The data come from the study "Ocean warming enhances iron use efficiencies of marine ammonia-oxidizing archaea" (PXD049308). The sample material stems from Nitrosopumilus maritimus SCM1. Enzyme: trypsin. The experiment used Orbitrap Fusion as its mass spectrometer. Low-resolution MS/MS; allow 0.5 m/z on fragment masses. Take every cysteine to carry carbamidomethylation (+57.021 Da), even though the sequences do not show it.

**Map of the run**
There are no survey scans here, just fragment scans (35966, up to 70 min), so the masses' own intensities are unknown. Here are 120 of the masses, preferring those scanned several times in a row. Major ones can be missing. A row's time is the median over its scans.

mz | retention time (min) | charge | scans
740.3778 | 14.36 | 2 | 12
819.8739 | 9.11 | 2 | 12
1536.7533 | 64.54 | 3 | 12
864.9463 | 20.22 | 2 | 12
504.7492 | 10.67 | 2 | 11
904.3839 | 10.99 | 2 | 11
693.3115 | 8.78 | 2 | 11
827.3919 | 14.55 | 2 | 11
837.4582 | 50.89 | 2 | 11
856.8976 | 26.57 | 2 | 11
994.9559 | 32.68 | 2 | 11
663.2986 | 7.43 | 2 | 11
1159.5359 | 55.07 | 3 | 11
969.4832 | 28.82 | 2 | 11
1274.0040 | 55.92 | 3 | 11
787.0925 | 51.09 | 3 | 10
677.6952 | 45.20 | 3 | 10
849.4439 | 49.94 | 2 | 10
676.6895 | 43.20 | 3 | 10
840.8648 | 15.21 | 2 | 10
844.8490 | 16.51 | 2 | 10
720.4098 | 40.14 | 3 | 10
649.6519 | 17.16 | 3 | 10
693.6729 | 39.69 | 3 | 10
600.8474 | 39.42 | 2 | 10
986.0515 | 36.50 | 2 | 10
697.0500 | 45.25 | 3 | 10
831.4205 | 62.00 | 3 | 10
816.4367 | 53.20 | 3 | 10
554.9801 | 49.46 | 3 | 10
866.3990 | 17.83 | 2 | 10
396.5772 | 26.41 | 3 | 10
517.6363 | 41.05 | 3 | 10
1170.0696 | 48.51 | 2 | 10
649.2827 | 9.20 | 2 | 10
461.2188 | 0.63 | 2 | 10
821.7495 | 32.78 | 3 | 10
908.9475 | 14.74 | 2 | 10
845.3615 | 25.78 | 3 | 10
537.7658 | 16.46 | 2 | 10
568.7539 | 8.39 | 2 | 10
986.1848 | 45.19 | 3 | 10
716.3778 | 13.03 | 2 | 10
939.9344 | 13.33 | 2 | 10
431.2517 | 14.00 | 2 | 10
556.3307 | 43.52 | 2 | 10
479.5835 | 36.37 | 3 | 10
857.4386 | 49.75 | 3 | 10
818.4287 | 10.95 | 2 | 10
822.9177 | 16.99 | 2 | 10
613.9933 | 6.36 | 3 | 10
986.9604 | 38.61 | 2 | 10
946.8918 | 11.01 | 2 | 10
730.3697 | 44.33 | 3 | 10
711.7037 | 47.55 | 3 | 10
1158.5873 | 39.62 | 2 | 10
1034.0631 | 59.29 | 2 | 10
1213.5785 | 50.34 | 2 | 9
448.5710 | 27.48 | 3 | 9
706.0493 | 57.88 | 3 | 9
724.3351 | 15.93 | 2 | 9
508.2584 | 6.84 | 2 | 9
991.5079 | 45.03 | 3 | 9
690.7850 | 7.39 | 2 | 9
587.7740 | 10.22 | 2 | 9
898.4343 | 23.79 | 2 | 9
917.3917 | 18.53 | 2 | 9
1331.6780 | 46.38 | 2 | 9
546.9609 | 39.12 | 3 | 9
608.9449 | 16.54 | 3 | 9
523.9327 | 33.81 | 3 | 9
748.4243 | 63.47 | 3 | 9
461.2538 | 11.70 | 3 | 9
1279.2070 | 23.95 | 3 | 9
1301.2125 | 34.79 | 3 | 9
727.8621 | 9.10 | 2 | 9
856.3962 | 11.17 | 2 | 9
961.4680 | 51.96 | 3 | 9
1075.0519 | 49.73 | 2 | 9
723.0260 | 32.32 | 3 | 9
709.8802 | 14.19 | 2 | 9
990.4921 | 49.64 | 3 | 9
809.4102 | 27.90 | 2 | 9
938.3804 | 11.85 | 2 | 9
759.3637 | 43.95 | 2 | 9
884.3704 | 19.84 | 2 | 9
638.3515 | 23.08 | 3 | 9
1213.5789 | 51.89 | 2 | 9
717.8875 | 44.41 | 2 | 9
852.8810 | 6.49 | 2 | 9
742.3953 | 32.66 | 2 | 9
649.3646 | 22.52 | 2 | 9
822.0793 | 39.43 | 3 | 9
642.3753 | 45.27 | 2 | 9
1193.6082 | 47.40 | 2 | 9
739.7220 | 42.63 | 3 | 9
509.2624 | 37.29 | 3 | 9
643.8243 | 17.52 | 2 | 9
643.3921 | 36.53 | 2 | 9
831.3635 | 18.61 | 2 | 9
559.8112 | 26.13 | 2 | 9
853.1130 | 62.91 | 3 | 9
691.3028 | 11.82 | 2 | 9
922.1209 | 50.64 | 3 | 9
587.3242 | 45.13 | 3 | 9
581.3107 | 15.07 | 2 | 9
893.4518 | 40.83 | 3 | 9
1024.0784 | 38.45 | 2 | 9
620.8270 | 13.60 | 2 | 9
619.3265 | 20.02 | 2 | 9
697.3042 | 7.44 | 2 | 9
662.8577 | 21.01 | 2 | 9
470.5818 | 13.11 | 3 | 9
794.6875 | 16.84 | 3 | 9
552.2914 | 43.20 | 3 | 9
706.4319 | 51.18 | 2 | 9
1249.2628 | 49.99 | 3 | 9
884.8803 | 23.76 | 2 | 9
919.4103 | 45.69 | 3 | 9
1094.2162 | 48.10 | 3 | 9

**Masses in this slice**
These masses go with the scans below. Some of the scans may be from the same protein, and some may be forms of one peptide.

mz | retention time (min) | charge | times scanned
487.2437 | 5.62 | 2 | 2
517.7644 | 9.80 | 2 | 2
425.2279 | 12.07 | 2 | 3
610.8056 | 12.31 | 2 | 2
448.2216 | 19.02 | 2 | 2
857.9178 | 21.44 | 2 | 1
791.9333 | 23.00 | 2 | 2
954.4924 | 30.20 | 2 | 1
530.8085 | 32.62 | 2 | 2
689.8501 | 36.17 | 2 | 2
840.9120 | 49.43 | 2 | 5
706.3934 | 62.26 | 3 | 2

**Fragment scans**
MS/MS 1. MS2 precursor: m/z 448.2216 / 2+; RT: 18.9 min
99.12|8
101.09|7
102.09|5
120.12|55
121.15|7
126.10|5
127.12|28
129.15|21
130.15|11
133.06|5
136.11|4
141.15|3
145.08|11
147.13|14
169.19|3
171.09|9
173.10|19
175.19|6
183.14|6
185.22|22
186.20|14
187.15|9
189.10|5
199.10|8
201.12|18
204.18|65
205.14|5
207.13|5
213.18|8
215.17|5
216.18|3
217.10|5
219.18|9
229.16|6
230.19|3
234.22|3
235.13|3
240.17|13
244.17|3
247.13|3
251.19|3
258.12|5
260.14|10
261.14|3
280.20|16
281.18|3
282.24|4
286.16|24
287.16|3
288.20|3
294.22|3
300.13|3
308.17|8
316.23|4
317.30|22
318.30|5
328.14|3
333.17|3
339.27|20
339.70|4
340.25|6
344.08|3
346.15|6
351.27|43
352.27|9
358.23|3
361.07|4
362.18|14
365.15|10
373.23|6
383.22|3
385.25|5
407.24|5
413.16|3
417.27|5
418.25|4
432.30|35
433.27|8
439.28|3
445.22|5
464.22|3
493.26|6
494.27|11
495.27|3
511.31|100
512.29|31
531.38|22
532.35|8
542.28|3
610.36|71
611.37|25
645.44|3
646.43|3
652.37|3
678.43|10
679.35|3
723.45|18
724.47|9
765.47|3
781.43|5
What each peak is:
- y1 +K, 147.13
- y2 +G, 204.18
- y3 +F, 351.27
- y4 +C, 511.31
- y5 +V, 610.36
- y6 +L, 723.45
- y6++, 362.18
- b2 +GD, 173.10
- b3 +L, 286.16
- b4 +V, 385.25
- y1-H2O, 129.15
- y4-NH3, 494.27
- a2, 145.08
- a3, 258.12
- imm. F, 120.12
- y3 13C, 352.27
- y4-NH3 13C, 495.27
- y4 13C, 512.29
- y5 13C, 611.37
- y6 13C, 724.47
Sequence: GDLVCFGK
ID confidence: confident, 99%
Close rivals: none found
From: Aminotransferase class-III (Nmar_0148, A9A1S7)

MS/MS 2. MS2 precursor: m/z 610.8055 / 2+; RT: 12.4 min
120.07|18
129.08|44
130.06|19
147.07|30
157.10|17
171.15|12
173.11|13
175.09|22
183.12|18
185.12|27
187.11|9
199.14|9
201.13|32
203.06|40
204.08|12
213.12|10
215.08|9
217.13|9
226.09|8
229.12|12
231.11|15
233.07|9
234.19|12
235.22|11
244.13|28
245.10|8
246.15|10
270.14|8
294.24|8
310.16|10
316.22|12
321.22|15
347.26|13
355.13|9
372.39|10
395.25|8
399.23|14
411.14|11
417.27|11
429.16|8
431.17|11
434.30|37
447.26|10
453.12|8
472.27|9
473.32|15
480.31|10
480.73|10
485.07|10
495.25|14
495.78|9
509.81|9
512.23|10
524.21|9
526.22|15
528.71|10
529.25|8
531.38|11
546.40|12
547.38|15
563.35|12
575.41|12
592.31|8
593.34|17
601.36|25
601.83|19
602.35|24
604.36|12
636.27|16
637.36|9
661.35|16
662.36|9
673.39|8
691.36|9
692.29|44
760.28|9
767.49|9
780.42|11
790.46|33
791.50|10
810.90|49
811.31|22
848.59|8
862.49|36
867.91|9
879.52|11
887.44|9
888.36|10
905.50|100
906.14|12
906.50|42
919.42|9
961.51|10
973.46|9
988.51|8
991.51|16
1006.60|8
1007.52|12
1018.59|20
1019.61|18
What each peak is:
- y1 +K, 147.07
- y2 +V, 246.15
- y3 +T, 347.26
- y4 +S, 434.30
- y5 +I, 547.38
- y6 +N, 661.35
- y7 +E, 790.46
- y8 +D, 905.50
- y9 +I, 1018.59
- b2 +SD, 203.06
- b3 +I, 316.22
- b4 +D, 431.17
- y1-H2O, 129.08
- y4-NH3, 417.27
- y8-H2O, 887.44
- b2-H2O, 185.12
- a2, 175.09
- precursor-H2O++, 601.83
- y6 13C, 662.36
- y7 13C, 791.50
Sequence: SDIDENISTVK
ID confidence: confident, 99%
Close rivals: none found
From: Glutamine amidotransferase class-I (Nmar_1310, A9A2G7)

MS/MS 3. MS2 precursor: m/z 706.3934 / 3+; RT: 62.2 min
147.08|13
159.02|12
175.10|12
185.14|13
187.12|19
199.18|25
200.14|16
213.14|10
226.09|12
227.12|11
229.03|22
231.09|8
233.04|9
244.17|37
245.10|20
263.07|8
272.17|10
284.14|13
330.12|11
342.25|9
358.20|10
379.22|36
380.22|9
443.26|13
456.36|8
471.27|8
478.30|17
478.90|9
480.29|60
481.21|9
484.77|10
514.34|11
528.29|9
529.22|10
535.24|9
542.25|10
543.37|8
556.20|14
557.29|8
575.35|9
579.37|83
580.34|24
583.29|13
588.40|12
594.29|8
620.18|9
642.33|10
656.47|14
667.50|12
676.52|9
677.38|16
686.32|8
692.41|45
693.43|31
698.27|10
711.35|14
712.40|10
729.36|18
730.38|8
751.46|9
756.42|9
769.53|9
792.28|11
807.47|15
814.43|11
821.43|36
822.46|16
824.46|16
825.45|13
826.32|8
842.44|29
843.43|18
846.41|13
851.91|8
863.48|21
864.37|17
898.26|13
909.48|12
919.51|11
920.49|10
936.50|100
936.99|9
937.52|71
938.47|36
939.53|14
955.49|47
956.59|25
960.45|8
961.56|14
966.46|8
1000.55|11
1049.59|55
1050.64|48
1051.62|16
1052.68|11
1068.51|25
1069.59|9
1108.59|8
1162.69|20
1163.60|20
What each peak is:
- y1 +R, 175.10
- y3 +GF, 379.22
- y4 +T, 480.29
- y5 +V, 579.37
- y6 +I, 692.41
- y7 +E, 821.43
- y8 +D, 936.50
- y9 +L, 1049.59
- y10 +I, 1162.69
- b2 +IA, 185.14
- b5 +TQN, 528.29
- b6 +N, 642.33
- b7 +S, 729.36
- b8 +L, 842.44
- b9 +L, 955.49
- b9++, 478.30
- b10 +I, 1068.51
- y8-NH3, 919.51
- b7-H2O, 711.35
- b8-H2O, 824.46
- y3 13C, 380.22
- y4 13C, 481.21
- y5 13C, 580.34
- b7 13C, 730.38
- y7 13C, 822.46
- b8 13C, 843.43
- b9 13C, 956.59
- b10 13C, 1069.59
Sequence: IATQNNSLLILDEIVTGFR
ID confidence: confident, 99%
Close rivals: none found
From: Aminotransferase class-III (Nmar_0148, A9A1S7)

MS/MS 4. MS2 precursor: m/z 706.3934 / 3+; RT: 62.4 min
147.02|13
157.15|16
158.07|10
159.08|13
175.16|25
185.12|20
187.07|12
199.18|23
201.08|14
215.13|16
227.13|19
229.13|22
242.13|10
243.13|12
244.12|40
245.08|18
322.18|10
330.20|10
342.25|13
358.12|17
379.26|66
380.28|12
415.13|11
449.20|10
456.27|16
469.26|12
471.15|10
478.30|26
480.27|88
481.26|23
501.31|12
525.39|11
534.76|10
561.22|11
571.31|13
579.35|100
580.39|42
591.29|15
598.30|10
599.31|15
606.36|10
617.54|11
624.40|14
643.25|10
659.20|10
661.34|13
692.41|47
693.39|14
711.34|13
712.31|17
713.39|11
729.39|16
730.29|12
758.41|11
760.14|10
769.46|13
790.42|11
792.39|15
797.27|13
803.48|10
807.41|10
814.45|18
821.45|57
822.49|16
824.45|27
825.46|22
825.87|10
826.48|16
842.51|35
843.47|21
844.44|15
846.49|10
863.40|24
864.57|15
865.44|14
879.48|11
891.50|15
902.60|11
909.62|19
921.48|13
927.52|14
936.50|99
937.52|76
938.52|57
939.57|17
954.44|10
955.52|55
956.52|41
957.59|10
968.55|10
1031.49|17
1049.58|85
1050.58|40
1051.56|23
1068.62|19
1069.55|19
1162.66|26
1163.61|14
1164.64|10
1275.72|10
The same precursor as scan 3 and at about the same time. The peaks in common include that scan's y3, y4, y5, y6, y7, y8, y9 and y10.
What each peak is:
- y1 +R, 175.16
- y2 +F, 322.18
- y3 +G, 379.26
- y4 +T, 480.27
- y5 +V, 579.35
- y6 +I, 692.41
- y7 +E, 821.45
- y8 +D, 936.50
- y9 +L, 1049.58
- y9++, 525.39
- y10 +I, 1162.66
- y11 +L, 1275.72
- b2 +IA, 185.12
- b7, 729.39
- b8 +L, 842.51
- b9 +L, 955.52
- b9++, 478.30
- b10 +I, 1068.62
- b10++, 534.76
- b11++ +L, 591.29
- y7-H2O, 803.48
- b7-H2O, 711.34
- b7-NH3, 712.31
- b8-H2O, 824.45
- a8, 814.45
- a2 or y1-H2O, 157.15
- y3 13C, 380.28
- y4 13C, 481.26
- y5 13C, 580.39
- y6 13C, 693.39
- y7 13C, 822.49
- b8 13C, 843.47
- y8 13C, 937.52
- b9 13C, 956.52
- y9 13C, 1050.58
- y10 13C, 1163.61
Sequence: IATQNNSLLILDEIVTGFR
ID confidence: confident, 99%
Close rivals: none found
From: Aminotransferase class-III (Nmar_0148, A9A1S7)

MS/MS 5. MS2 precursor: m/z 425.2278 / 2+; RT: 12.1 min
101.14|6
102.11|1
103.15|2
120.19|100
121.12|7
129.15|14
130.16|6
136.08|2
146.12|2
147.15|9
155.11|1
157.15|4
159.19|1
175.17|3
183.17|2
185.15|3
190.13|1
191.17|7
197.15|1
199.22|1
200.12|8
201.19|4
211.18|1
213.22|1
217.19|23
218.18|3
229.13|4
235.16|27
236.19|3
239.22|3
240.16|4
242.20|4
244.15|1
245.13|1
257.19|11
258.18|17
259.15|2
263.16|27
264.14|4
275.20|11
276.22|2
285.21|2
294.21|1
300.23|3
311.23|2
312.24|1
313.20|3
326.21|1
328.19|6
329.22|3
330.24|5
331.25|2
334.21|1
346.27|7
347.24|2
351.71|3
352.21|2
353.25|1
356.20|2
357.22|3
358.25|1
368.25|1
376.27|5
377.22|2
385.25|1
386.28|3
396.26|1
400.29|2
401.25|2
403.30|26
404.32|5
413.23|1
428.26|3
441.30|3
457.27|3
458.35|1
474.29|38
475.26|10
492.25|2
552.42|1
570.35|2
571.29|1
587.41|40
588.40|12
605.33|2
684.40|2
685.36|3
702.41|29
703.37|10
What each peak is:
- y1 +K, 147.15
- y2 +Q, 275.20
- y3 +A, 346.27
- y4 +G, 403.30
- y5 +A, 474.29
- y6 +L, 587.41
- y7 +D, 702.41
- b2 +FD, 263.16
- b3 +L, 376.27
- y1-H2O, 129.15
- y2-H2O, 257.19
- y2-NH3, 258.18
- y3-H2O, 328.19
- y4-NH3, 386.28
- y5-NH3, 457.27
- y6-NH3, 570.35
- a2, 235.16
- y4 13C, 404.32
- y5 13C, 475.26
- y6-NH3 13C, 571.29
- y6 13C, 588.40
Sequence: FDLAGAQK
ID confidence: confident, 99%
Close rivals: none found
From: Aminotransferase class-III (Nmar_0148, A9A1S7)

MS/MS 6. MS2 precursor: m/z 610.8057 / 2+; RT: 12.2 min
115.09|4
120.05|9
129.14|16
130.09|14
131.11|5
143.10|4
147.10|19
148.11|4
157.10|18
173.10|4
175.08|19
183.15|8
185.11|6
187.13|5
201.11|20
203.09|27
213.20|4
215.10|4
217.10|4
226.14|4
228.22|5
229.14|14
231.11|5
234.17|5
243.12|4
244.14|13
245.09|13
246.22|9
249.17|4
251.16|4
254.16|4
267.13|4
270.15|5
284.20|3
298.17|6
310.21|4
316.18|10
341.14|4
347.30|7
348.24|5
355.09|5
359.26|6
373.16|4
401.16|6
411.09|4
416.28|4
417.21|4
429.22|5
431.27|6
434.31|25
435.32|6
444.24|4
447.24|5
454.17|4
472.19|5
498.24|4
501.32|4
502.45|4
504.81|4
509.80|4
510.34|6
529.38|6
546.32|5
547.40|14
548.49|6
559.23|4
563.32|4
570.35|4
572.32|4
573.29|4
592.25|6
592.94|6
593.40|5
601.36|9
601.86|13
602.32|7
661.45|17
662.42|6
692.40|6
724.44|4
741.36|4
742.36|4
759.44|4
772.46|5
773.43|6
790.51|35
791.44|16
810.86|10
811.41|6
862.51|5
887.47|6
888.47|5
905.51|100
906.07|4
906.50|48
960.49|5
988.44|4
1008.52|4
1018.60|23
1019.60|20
The same precursor as scan 2 and at about the same time. Recurring here: scan 2's y2, y3, y4, y5, y6, y7, y8 and y9.
What each peak is:
- y1 +K, 147.10
- y2 +V, 246.22
- y3 +T, 347.30
- y4 +S, 434.31
- y5 +I, 547.40
- y6 +N, 661.45
- y7 +E, 790.51
- y8 +D, 905.51
- y9 +I, 1018.60
- b2 +SD, 203.09
- b3 +I, 316.18
- b4 +D, 431.27
- y1-H2O, 129.14
- y2-H2O, 228.22
- y2-NH3, 229.14
- y4-H2O, 416.28
- y5-H2O, 529.38
- y7-H2O, 772.46
- y7-NH3, 773.43
- y8-H2O, 887.47
- b2-H2O, 185.11
- b3-H2O, 298.17
- a2, 175.08
- precursor-H2O++, 601.86
- y4 13C, 435.32
- y5 13C, 548.49
- y6 13C, 662.42
- y7 13C, 791.44
Sequence: SDIDENISTVK
ID confidence: confident, 99%
Close rivals: none found
From: Glutamine amidotransferase class-I (Nmar_1310, A9A2G7)

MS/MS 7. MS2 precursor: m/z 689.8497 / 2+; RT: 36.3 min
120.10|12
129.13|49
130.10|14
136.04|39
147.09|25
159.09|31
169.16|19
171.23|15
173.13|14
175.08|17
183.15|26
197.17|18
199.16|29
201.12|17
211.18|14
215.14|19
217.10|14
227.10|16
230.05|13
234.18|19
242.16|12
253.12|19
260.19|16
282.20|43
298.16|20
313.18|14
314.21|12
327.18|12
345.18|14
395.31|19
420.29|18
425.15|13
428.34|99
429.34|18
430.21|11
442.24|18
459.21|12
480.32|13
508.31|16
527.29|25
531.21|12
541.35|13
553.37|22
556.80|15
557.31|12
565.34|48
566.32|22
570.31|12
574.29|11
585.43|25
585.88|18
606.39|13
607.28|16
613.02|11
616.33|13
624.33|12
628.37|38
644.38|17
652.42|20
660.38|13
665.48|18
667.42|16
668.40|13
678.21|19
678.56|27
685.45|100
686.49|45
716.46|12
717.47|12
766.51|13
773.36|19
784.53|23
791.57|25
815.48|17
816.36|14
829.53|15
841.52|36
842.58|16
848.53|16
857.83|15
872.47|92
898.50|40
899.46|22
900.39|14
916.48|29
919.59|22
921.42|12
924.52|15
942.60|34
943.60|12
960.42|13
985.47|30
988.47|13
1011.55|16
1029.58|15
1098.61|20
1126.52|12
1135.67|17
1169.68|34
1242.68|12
What each peak is:
- y1 +K, 147.09
- y2 +L, 260.19
- y5 +SSM, 565.34
- y6 +I, 678.56
- y7 +I, 791.57
- y8 +Q, 919.59
- y10 +SE, 1135.67
- b9, 988.47
- y1-H2O, 129.13
- y2-H2O, 242.16
- b2-NH3, 227.10
- b3-H2O, 313.18
- b4-H2O, 442.24
- b5-H2O, 570.31
- y5 13C, 566.32
Sequence: ENSEQIISSMLK
ID confidence: probable, 90%
Close rivals: none found
From: Uncharacterized protein (Nmar_1187, A9A5S8)

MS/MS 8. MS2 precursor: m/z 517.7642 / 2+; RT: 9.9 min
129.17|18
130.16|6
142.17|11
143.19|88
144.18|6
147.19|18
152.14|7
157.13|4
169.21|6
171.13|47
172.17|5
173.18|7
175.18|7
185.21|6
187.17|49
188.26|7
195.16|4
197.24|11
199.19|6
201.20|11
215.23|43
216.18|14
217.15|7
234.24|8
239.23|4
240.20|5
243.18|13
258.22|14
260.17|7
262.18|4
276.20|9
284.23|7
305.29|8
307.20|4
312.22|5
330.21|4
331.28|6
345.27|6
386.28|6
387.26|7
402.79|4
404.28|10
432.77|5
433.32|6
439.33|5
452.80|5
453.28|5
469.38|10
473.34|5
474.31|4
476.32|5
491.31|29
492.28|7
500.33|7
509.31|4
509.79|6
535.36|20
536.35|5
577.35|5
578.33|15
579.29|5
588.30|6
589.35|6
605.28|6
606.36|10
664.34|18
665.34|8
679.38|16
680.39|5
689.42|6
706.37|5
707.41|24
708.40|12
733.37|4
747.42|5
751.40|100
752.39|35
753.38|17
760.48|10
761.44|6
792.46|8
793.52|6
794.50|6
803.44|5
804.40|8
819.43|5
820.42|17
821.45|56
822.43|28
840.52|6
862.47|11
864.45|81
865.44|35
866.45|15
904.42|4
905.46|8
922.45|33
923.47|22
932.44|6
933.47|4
What each peak is:
- y1 +K, 147.19
- y2 +E, 276.20
- y3 +Q, 404.28
- y4 +M, 535.36
- y5 +E, 664.34
- y6 +S, 751.40
- y7 +I, 864.45
- b2 +AV, 171.13
- b3 +I, 284.23
- b5 +SE, 500.33
- y1-H2O, 129.17
- y2-H2O, 258.22
- y3-H2O, 386.28
- y3-NH3, 387.26
- y6-H2O, 733.37
- a2, 143.19
- y4 13C, 536.35
- y5 13C, 665.34
- y6 13C, 752.39
- y7 13C, 865.44
Sequence: AVISEMQEK
ID confidence: confident, 99%
Close rivals: none found
From: Aminotransferase class-III (Nmar_0148, A9A1S7)

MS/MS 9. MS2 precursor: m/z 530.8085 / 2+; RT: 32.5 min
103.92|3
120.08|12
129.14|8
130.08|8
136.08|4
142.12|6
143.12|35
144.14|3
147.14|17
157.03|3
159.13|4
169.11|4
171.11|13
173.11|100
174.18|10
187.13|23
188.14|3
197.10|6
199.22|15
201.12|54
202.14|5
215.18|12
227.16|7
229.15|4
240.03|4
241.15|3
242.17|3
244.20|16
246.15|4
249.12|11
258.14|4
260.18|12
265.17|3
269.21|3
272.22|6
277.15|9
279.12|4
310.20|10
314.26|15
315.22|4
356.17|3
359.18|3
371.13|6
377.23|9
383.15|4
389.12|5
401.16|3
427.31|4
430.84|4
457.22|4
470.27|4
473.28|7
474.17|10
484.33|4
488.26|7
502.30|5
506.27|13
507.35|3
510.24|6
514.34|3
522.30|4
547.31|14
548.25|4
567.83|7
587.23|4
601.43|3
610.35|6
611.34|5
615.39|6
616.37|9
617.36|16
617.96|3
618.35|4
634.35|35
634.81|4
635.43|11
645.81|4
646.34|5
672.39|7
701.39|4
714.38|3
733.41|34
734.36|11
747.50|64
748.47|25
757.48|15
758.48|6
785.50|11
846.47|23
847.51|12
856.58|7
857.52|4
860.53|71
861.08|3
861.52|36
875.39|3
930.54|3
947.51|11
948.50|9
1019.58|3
What each peak is:
- y1 +K, 147.14
- y2 +V, 246.15
- y3 +M, 377.23
- y4 +E, 506.27
- y5 +Q, 634.35
- y6 +L, 747.50
- y7 +L, 860.53
- b2 +SL, 201.12
- b3 +L, 314.26
- b4 +L, 427.31
- y1-H2O, 129.14
- y1-NH3, 130.08
- y2-NH3, 229.15
- y4-H2O, 488.26
- y5-H2O, 616.37
- y5-NH3, 617.36
- a2, 173.11
- y4 13C, 507.35
- y6 13C, 748.47
Sequence: SLLLQEMVK
ID confidence: confident, 99%
Close rivals: none found
From: Aminotransferase class-III (Nmar_0148, A9A1S7)

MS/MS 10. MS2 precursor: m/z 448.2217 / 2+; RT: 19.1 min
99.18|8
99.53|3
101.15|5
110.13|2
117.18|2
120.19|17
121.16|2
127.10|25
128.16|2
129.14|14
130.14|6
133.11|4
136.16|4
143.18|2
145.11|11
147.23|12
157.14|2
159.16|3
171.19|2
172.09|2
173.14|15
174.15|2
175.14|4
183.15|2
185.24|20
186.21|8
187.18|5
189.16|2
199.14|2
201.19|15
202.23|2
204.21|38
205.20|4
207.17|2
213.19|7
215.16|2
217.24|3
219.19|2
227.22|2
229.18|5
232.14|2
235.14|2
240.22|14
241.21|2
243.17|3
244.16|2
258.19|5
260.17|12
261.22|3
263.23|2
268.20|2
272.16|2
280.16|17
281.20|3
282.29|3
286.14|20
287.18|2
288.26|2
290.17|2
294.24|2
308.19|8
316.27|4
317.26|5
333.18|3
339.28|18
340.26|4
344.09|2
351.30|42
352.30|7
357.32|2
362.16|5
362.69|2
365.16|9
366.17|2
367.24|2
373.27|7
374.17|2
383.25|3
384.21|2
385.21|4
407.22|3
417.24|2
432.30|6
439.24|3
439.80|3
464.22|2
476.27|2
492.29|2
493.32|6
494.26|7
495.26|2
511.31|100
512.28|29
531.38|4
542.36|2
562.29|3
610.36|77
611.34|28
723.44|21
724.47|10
The same precursor as scan 1 and at about the same time. Recurring here: scan 1's b3, b4, y1, y2, y3, y4, y5 and y6.
What each peak is:
- y1 +K, 147.23
- y2 +G, 204.21
- y3 +F, 351.30
- y4 +C, 511.31
- y5 +V, 610.36
- y6 +L, 723.44
- b2 +GD, 173.14
- b3 +L, 286.14
- b4 +V, 385.21
- y1-H2O, 129.14
- y4-NH3, 494.26
- b3-H2O, 268.20
- a2, 145.11
- a3, 258.19
- imm. F, 120.19
- y3 13C, 352.30
- y4-NH3 13C, 495.26
- y4 13C, 512.28
- y5 13C, 611.34
- y6 13C, 724.47
Sequence: GDLVCFGK
ID confidence: confident, 99%
Close rivals: none found
From: Aminotransferase class-III (Nmar_0148, A9A1S7)

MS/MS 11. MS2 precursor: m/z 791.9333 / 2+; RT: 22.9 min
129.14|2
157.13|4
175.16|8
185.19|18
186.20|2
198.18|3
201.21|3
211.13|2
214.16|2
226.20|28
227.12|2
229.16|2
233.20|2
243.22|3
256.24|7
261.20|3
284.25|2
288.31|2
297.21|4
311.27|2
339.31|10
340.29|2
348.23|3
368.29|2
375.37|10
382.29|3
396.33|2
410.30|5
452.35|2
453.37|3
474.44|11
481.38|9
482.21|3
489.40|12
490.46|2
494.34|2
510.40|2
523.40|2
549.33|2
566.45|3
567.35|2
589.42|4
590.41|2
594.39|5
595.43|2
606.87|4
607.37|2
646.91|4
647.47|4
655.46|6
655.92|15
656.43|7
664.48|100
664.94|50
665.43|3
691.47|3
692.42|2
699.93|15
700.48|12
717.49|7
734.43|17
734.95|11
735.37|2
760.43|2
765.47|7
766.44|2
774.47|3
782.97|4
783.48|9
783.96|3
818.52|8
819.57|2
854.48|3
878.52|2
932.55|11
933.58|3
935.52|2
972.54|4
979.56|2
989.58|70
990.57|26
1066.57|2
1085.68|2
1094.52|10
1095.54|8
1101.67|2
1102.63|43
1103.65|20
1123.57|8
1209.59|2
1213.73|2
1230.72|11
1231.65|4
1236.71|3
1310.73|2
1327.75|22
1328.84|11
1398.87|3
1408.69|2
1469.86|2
What each peak is:
- y1 +R, 175.16
- y2 +L, 288.31
- y3 +S, 375.37
- y4 +V, 474.44
- y5 +D, 589.42
- y6 +Q, 717.49
- y7 +T, 818.52
- y8 +N, 932.55
- y9 +G, 989.58
- y10 +I, 1102.63
- y11 +Q, 1230.72
- y12 +P, 1327.75
- y12++, 664.48
- y13 +A, 1398.87
- y13++, 699.93
- y14 +A, 1469.86
- b2 +IA, 185.19
- b3 +A, 256.24
- b5 +PQ, 481.38
- b6 +I, 594.39
- b8 +GN, 765.47
- y9-NH3, 972.54
- y11-NH3, 1213.73
- y12-NH3, 1310.73
- a5, 453.37
- a6, 566.45
- precursor-H2O++, 782.97
- b5 13C, 482.21
- y5 13C, 590.41
- b6 13C, 595.43
- b8 13C, 766.44
- y7 13C, 819.57
- y8 13C, 933.58
- y9 13C, 990.57
- y10 13C, 1103.65
- y11 13C, 1231.65
- y12 13C, 1328.84
Sequence: IAAPQIGNTQDVSLR
ID confidence: confident, 99%
Close rivals: none found
From: Aliphatic sulfonates family ABC transporter, periplsmic ligand-binding protein (Nmar_1285, A9A1K2)

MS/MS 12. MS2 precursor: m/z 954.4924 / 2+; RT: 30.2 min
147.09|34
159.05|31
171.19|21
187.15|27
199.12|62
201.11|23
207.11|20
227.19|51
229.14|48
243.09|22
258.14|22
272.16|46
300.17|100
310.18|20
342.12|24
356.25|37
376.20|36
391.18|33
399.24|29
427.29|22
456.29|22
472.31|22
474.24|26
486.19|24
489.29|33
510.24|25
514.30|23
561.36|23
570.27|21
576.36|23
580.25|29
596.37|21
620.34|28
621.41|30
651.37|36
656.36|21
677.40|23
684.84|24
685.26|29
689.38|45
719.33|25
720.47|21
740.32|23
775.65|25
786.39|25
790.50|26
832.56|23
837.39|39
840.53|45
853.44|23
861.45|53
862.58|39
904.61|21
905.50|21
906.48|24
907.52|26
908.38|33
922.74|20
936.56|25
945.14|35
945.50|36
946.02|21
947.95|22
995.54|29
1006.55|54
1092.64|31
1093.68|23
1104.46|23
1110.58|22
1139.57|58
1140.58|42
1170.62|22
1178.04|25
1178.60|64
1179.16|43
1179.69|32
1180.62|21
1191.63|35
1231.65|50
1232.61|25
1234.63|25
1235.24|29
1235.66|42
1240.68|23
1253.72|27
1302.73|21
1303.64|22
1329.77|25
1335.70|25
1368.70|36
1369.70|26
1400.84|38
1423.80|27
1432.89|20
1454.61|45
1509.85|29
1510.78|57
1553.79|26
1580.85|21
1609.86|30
What each peak is:
- y1 +K, 147.09
- y4 +AGT, 376.20
- y5 +L, 489.29
- y6 +S, 576.36
- y7 +L, 689.38
- y8 +T, 790.50
- y10 +SE, 1006.55
- y12 +NN, 1234.63
- y13 +T, 1335.70
- y15 +SS, 1509.85
- b2 +LW, 300.17
- b3 +V, 399.24
- b4 +S, 486.19
- y5-NH3, 472.31
- b6-H2O, 656.36
- a2, 272.16
- precursor-H2O++, 945.50
- imm. W, 159.05
Sequence: LWVSSTNNSETLSLAGTK
ID confidence: confident, 99%
Close rivals: none found
From: Aminotransferase class-III (Nmar_0148, A9A1S7)

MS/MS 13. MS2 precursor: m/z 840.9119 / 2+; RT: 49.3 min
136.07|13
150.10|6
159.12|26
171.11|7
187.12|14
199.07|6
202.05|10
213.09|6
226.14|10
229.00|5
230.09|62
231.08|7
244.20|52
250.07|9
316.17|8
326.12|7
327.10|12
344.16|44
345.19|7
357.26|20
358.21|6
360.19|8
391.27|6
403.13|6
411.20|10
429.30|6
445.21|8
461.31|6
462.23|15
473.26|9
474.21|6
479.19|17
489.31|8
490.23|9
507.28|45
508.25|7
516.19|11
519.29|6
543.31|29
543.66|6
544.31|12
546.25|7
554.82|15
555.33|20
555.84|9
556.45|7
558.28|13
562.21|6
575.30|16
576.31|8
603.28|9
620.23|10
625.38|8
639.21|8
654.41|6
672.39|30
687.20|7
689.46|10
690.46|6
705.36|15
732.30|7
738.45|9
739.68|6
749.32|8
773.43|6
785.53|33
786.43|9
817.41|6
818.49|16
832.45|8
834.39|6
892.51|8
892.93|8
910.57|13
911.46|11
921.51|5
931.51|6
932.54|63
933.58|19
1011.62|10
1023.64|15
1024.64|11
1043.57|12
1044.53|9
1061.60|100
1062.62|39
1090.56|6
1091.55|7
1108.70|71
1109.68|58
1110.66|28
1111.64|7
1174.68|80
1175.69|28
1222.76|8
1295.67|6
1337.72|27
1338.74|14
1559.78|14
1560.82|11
What each peak is:
- y2 +PK, 244.20
- y3 +L, 357.26
- y5 +GE, 543.31
- y6 +E, 672.39
- y7 +L, 785.53
- y8 +F, 932.54
- y9 +E, 1061.60
- y10 +L, 1174.68
- y11 +Y, 1337.72
- b2 +ND, 230.09
- b3 +N, 344.16
- b4 +Y, 507.28
- b5 +L, 620.23
- b6 +E, 749.32
- y2-H2O, 226.14
- y6-H2O, 654.41
- y9-H2O, 1043.57
- b2-NH3, 213.09
- b3-H2O, 326.12
- b3-NH3, 327.10
- b4-H2O, 489.31
- b4-NH3, 490.23
- b5-NH3, 603.28
- b6-NH3, 732.30
- a2, 202.05
- a3, 316.17
- a4, 479.19
- imm. Y, 136.07
- y3 13C, 358.21
- b4 13C, 508.25
- y7 13C, 786.43
- y8 13C, 933.58
- y9 13C, 1062.62
- y10 13C, 1175.69
- y11 13C, 1338.74
Sequence: NDNYLEFLEGELPK
ID confidence: confident, 99%
Close rivals: none found
From: Aminotransferase class-III (Nmar_0148, A9A1S7)

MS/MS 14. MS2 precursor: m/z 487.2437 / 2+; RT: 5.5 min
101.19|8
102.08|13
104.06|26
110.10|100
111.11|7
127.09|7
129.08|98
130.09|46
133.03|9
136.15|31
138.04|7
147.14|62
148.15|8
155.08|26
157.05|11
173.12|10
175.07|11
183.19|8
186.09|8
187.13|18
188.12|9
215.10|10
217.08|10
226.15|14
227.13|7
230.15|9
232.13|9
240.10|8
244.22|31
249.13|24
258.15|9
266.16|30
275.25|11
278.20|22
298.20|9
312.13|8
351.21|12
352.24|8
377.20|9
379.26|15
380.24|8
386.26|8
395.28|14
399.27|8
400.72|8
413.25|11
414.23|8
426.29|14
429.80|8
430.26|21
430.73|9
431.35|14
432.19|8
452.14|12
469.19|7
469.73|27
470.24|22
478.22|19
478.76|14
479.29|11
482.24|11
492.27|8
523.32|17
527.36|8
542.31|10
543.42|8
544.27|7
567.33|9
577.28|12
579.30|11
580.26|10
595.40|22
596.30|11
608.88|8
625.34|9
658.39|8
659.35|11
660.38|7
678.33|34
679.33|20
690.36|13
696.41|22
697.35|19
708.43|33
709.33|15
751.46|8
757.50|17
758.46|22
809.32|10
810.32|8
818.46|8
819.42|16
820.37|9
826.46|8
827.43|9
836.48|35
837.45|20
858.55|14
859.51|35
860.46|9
What each peak is:
- y1 +K, 147.14
- y2 +M, 278.20
- y3 +T, 379.26
- y4 +L, 492.27
- y5 +S, 579.30
- y6 +E, 708.43
- y7 +Q, 836.48
- b2 +HQ, 266.16
- b3 +E, 395.28
- b4 +S, 482.24
- b5 +L, 595.40
- b6 +T, 696.41
- b7 +M, 827.43
- y1-H2O, 129.08
- y6-H2O, 690.36
- y7-H2O, 818.46
- y7-NH3, 819.42
- b2-NH3, 249.13
- b3-H2O, 377.20
- b5-H2O, 577.28
- b6-H2O, 678.33
- precursor-H2O++, 478.22
- imm. M, 104.06
- b5 13C, 596.30
- y6 13C, 709.33
- y7-NH3 13C, 820.37
- y7 13C, 837.45
Sequence: HQESLTMK
ID confidence: confident, 99%
Close rivals: none found
From: Aminotransferase class-III (Nmar_0148, A9A1S7)

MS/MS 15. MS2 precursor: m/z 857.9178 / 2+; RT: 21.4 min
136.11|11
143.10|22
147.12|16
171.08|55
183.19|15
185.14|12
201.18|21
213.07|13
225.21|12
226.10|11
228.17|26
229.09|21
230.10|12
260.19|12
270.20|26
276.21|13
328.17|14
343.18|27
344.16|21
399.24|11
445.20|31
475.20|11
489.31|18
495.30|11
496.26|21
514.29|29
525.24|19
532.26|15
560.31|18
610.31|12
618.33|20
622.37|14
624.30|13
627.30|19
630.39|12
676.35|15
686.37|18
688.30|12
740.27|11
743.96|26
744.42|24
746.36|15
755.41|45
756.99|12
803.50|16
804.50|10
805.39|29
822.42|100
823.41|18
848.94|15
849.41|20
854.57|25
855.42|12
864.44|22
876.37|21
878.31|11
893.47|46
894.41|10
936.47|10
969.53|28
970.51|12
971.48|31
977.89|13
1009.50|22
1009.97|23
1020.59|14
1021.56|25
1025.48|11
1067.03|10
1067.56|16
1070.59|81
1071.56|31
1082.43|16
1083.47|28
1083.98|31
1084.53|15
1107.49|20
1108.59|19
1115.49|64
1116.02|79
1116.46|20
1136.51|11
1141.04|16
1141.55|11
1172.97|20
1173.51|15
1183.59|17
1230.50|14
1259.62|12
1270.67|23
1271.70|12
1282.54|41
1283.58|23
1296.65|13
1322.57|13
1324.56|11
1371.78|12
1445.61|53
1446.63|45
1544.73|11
What each peak is:
- y2 +TR, 276.21
- y4 +NV, 489.31
- y5 +E, 618.33
- y6 +H, 755.41
- y7 +V, 854.57
- y8 +D, 969.53
- y9 +T, 1070.59
- y10 +I, 1183.59
- y11 +S, 1270.67
- y12 +T, 1371.78
- y12++, 686.37
- y13++ +D, 743.96
- b3 +DLD, 344.16
- b4 +T, 445.20
- b5 +S, 532.26
- b7 +IT, 746.36
- b5-H2O, 514.29
- b6-H2O, 627.30
- b12-H2O, 1322.57
- a2, 201.18
- precursor-H2O++, 848.94
- y7 13C, 855.42
- y8 13C, 970.51
- y9 13C, 1071.56
- y11 13C, 1271.70
Sequence: DLDTSITDVHENVTR
ID confidence: confident, 99%
Close rivals: none found
From: Uncharacterized protein (Nmar_1187, A9A5S8)

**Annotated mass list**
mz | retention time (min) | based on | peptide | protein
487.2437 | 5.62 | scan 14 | HQESLTMK | Aminotransferase class-III (A9A1S7)
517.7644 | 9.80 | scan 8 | AVISEMQEK | Aminotransferase class-III (A9A1S7)
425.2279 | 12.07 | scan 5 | FDLAGAQK | Aminotransferase class-III (A9A1S7)
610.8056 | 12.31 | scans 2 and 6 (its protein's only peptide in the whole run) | SDIDENISTVK | Glutamine amidotransferase class-I (A9A2G7) (rests on one peptide)
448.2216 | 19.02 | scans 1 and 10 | GDLVCFGK | Aminotransferase class-III (A9A1S7)
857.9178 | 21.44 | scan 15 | DLDTSITDVHENVTR | Uncharacterized protein (A9A5S8)
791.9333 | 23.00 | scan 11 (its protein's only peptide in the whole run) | IAAPQIGNTQDVSLR | Aliphatic sulfonates family ABC transporter, periplsmic ligand-binding protein (A9A1K2) (rests on one peptide)
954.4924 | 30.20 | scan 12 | LWVSSTNNSETLSLAGTK | Aminotransferase class-III (A9A1S7)
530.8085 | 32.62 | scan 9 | SLLLQEMVK | Aminotransferase class-III (A9A1S7)
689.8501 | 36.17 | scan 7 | ENSEQIISSMLK | Uncharacterized protein (A9A5S8)
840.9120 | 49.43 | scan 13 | NDNYLEFLEGELPK | Aminotransferase class-III (A9A1S7)
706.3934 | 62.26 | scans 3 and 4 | IATQNNSLLILDEIVTGFR | Aminotransferase class-III (A9A1S7)

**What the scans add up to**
- Scans 1, 3, 4, 5, 8, 9, 10, 12, 13 and 14: 8 peptides of Aminotransferase class-III (Nmar_0148, A9A1S7). These scans cover residues 221-247, 253-260, 284-310, 356-372 and 414-427 of its 442 residues.
- Scans 7 and 15: 2 peptides of Uncharacterized protein (Nmar_1187, A9A5S8). These scans cover residues 35-46 and 69-83 of its 151 residues.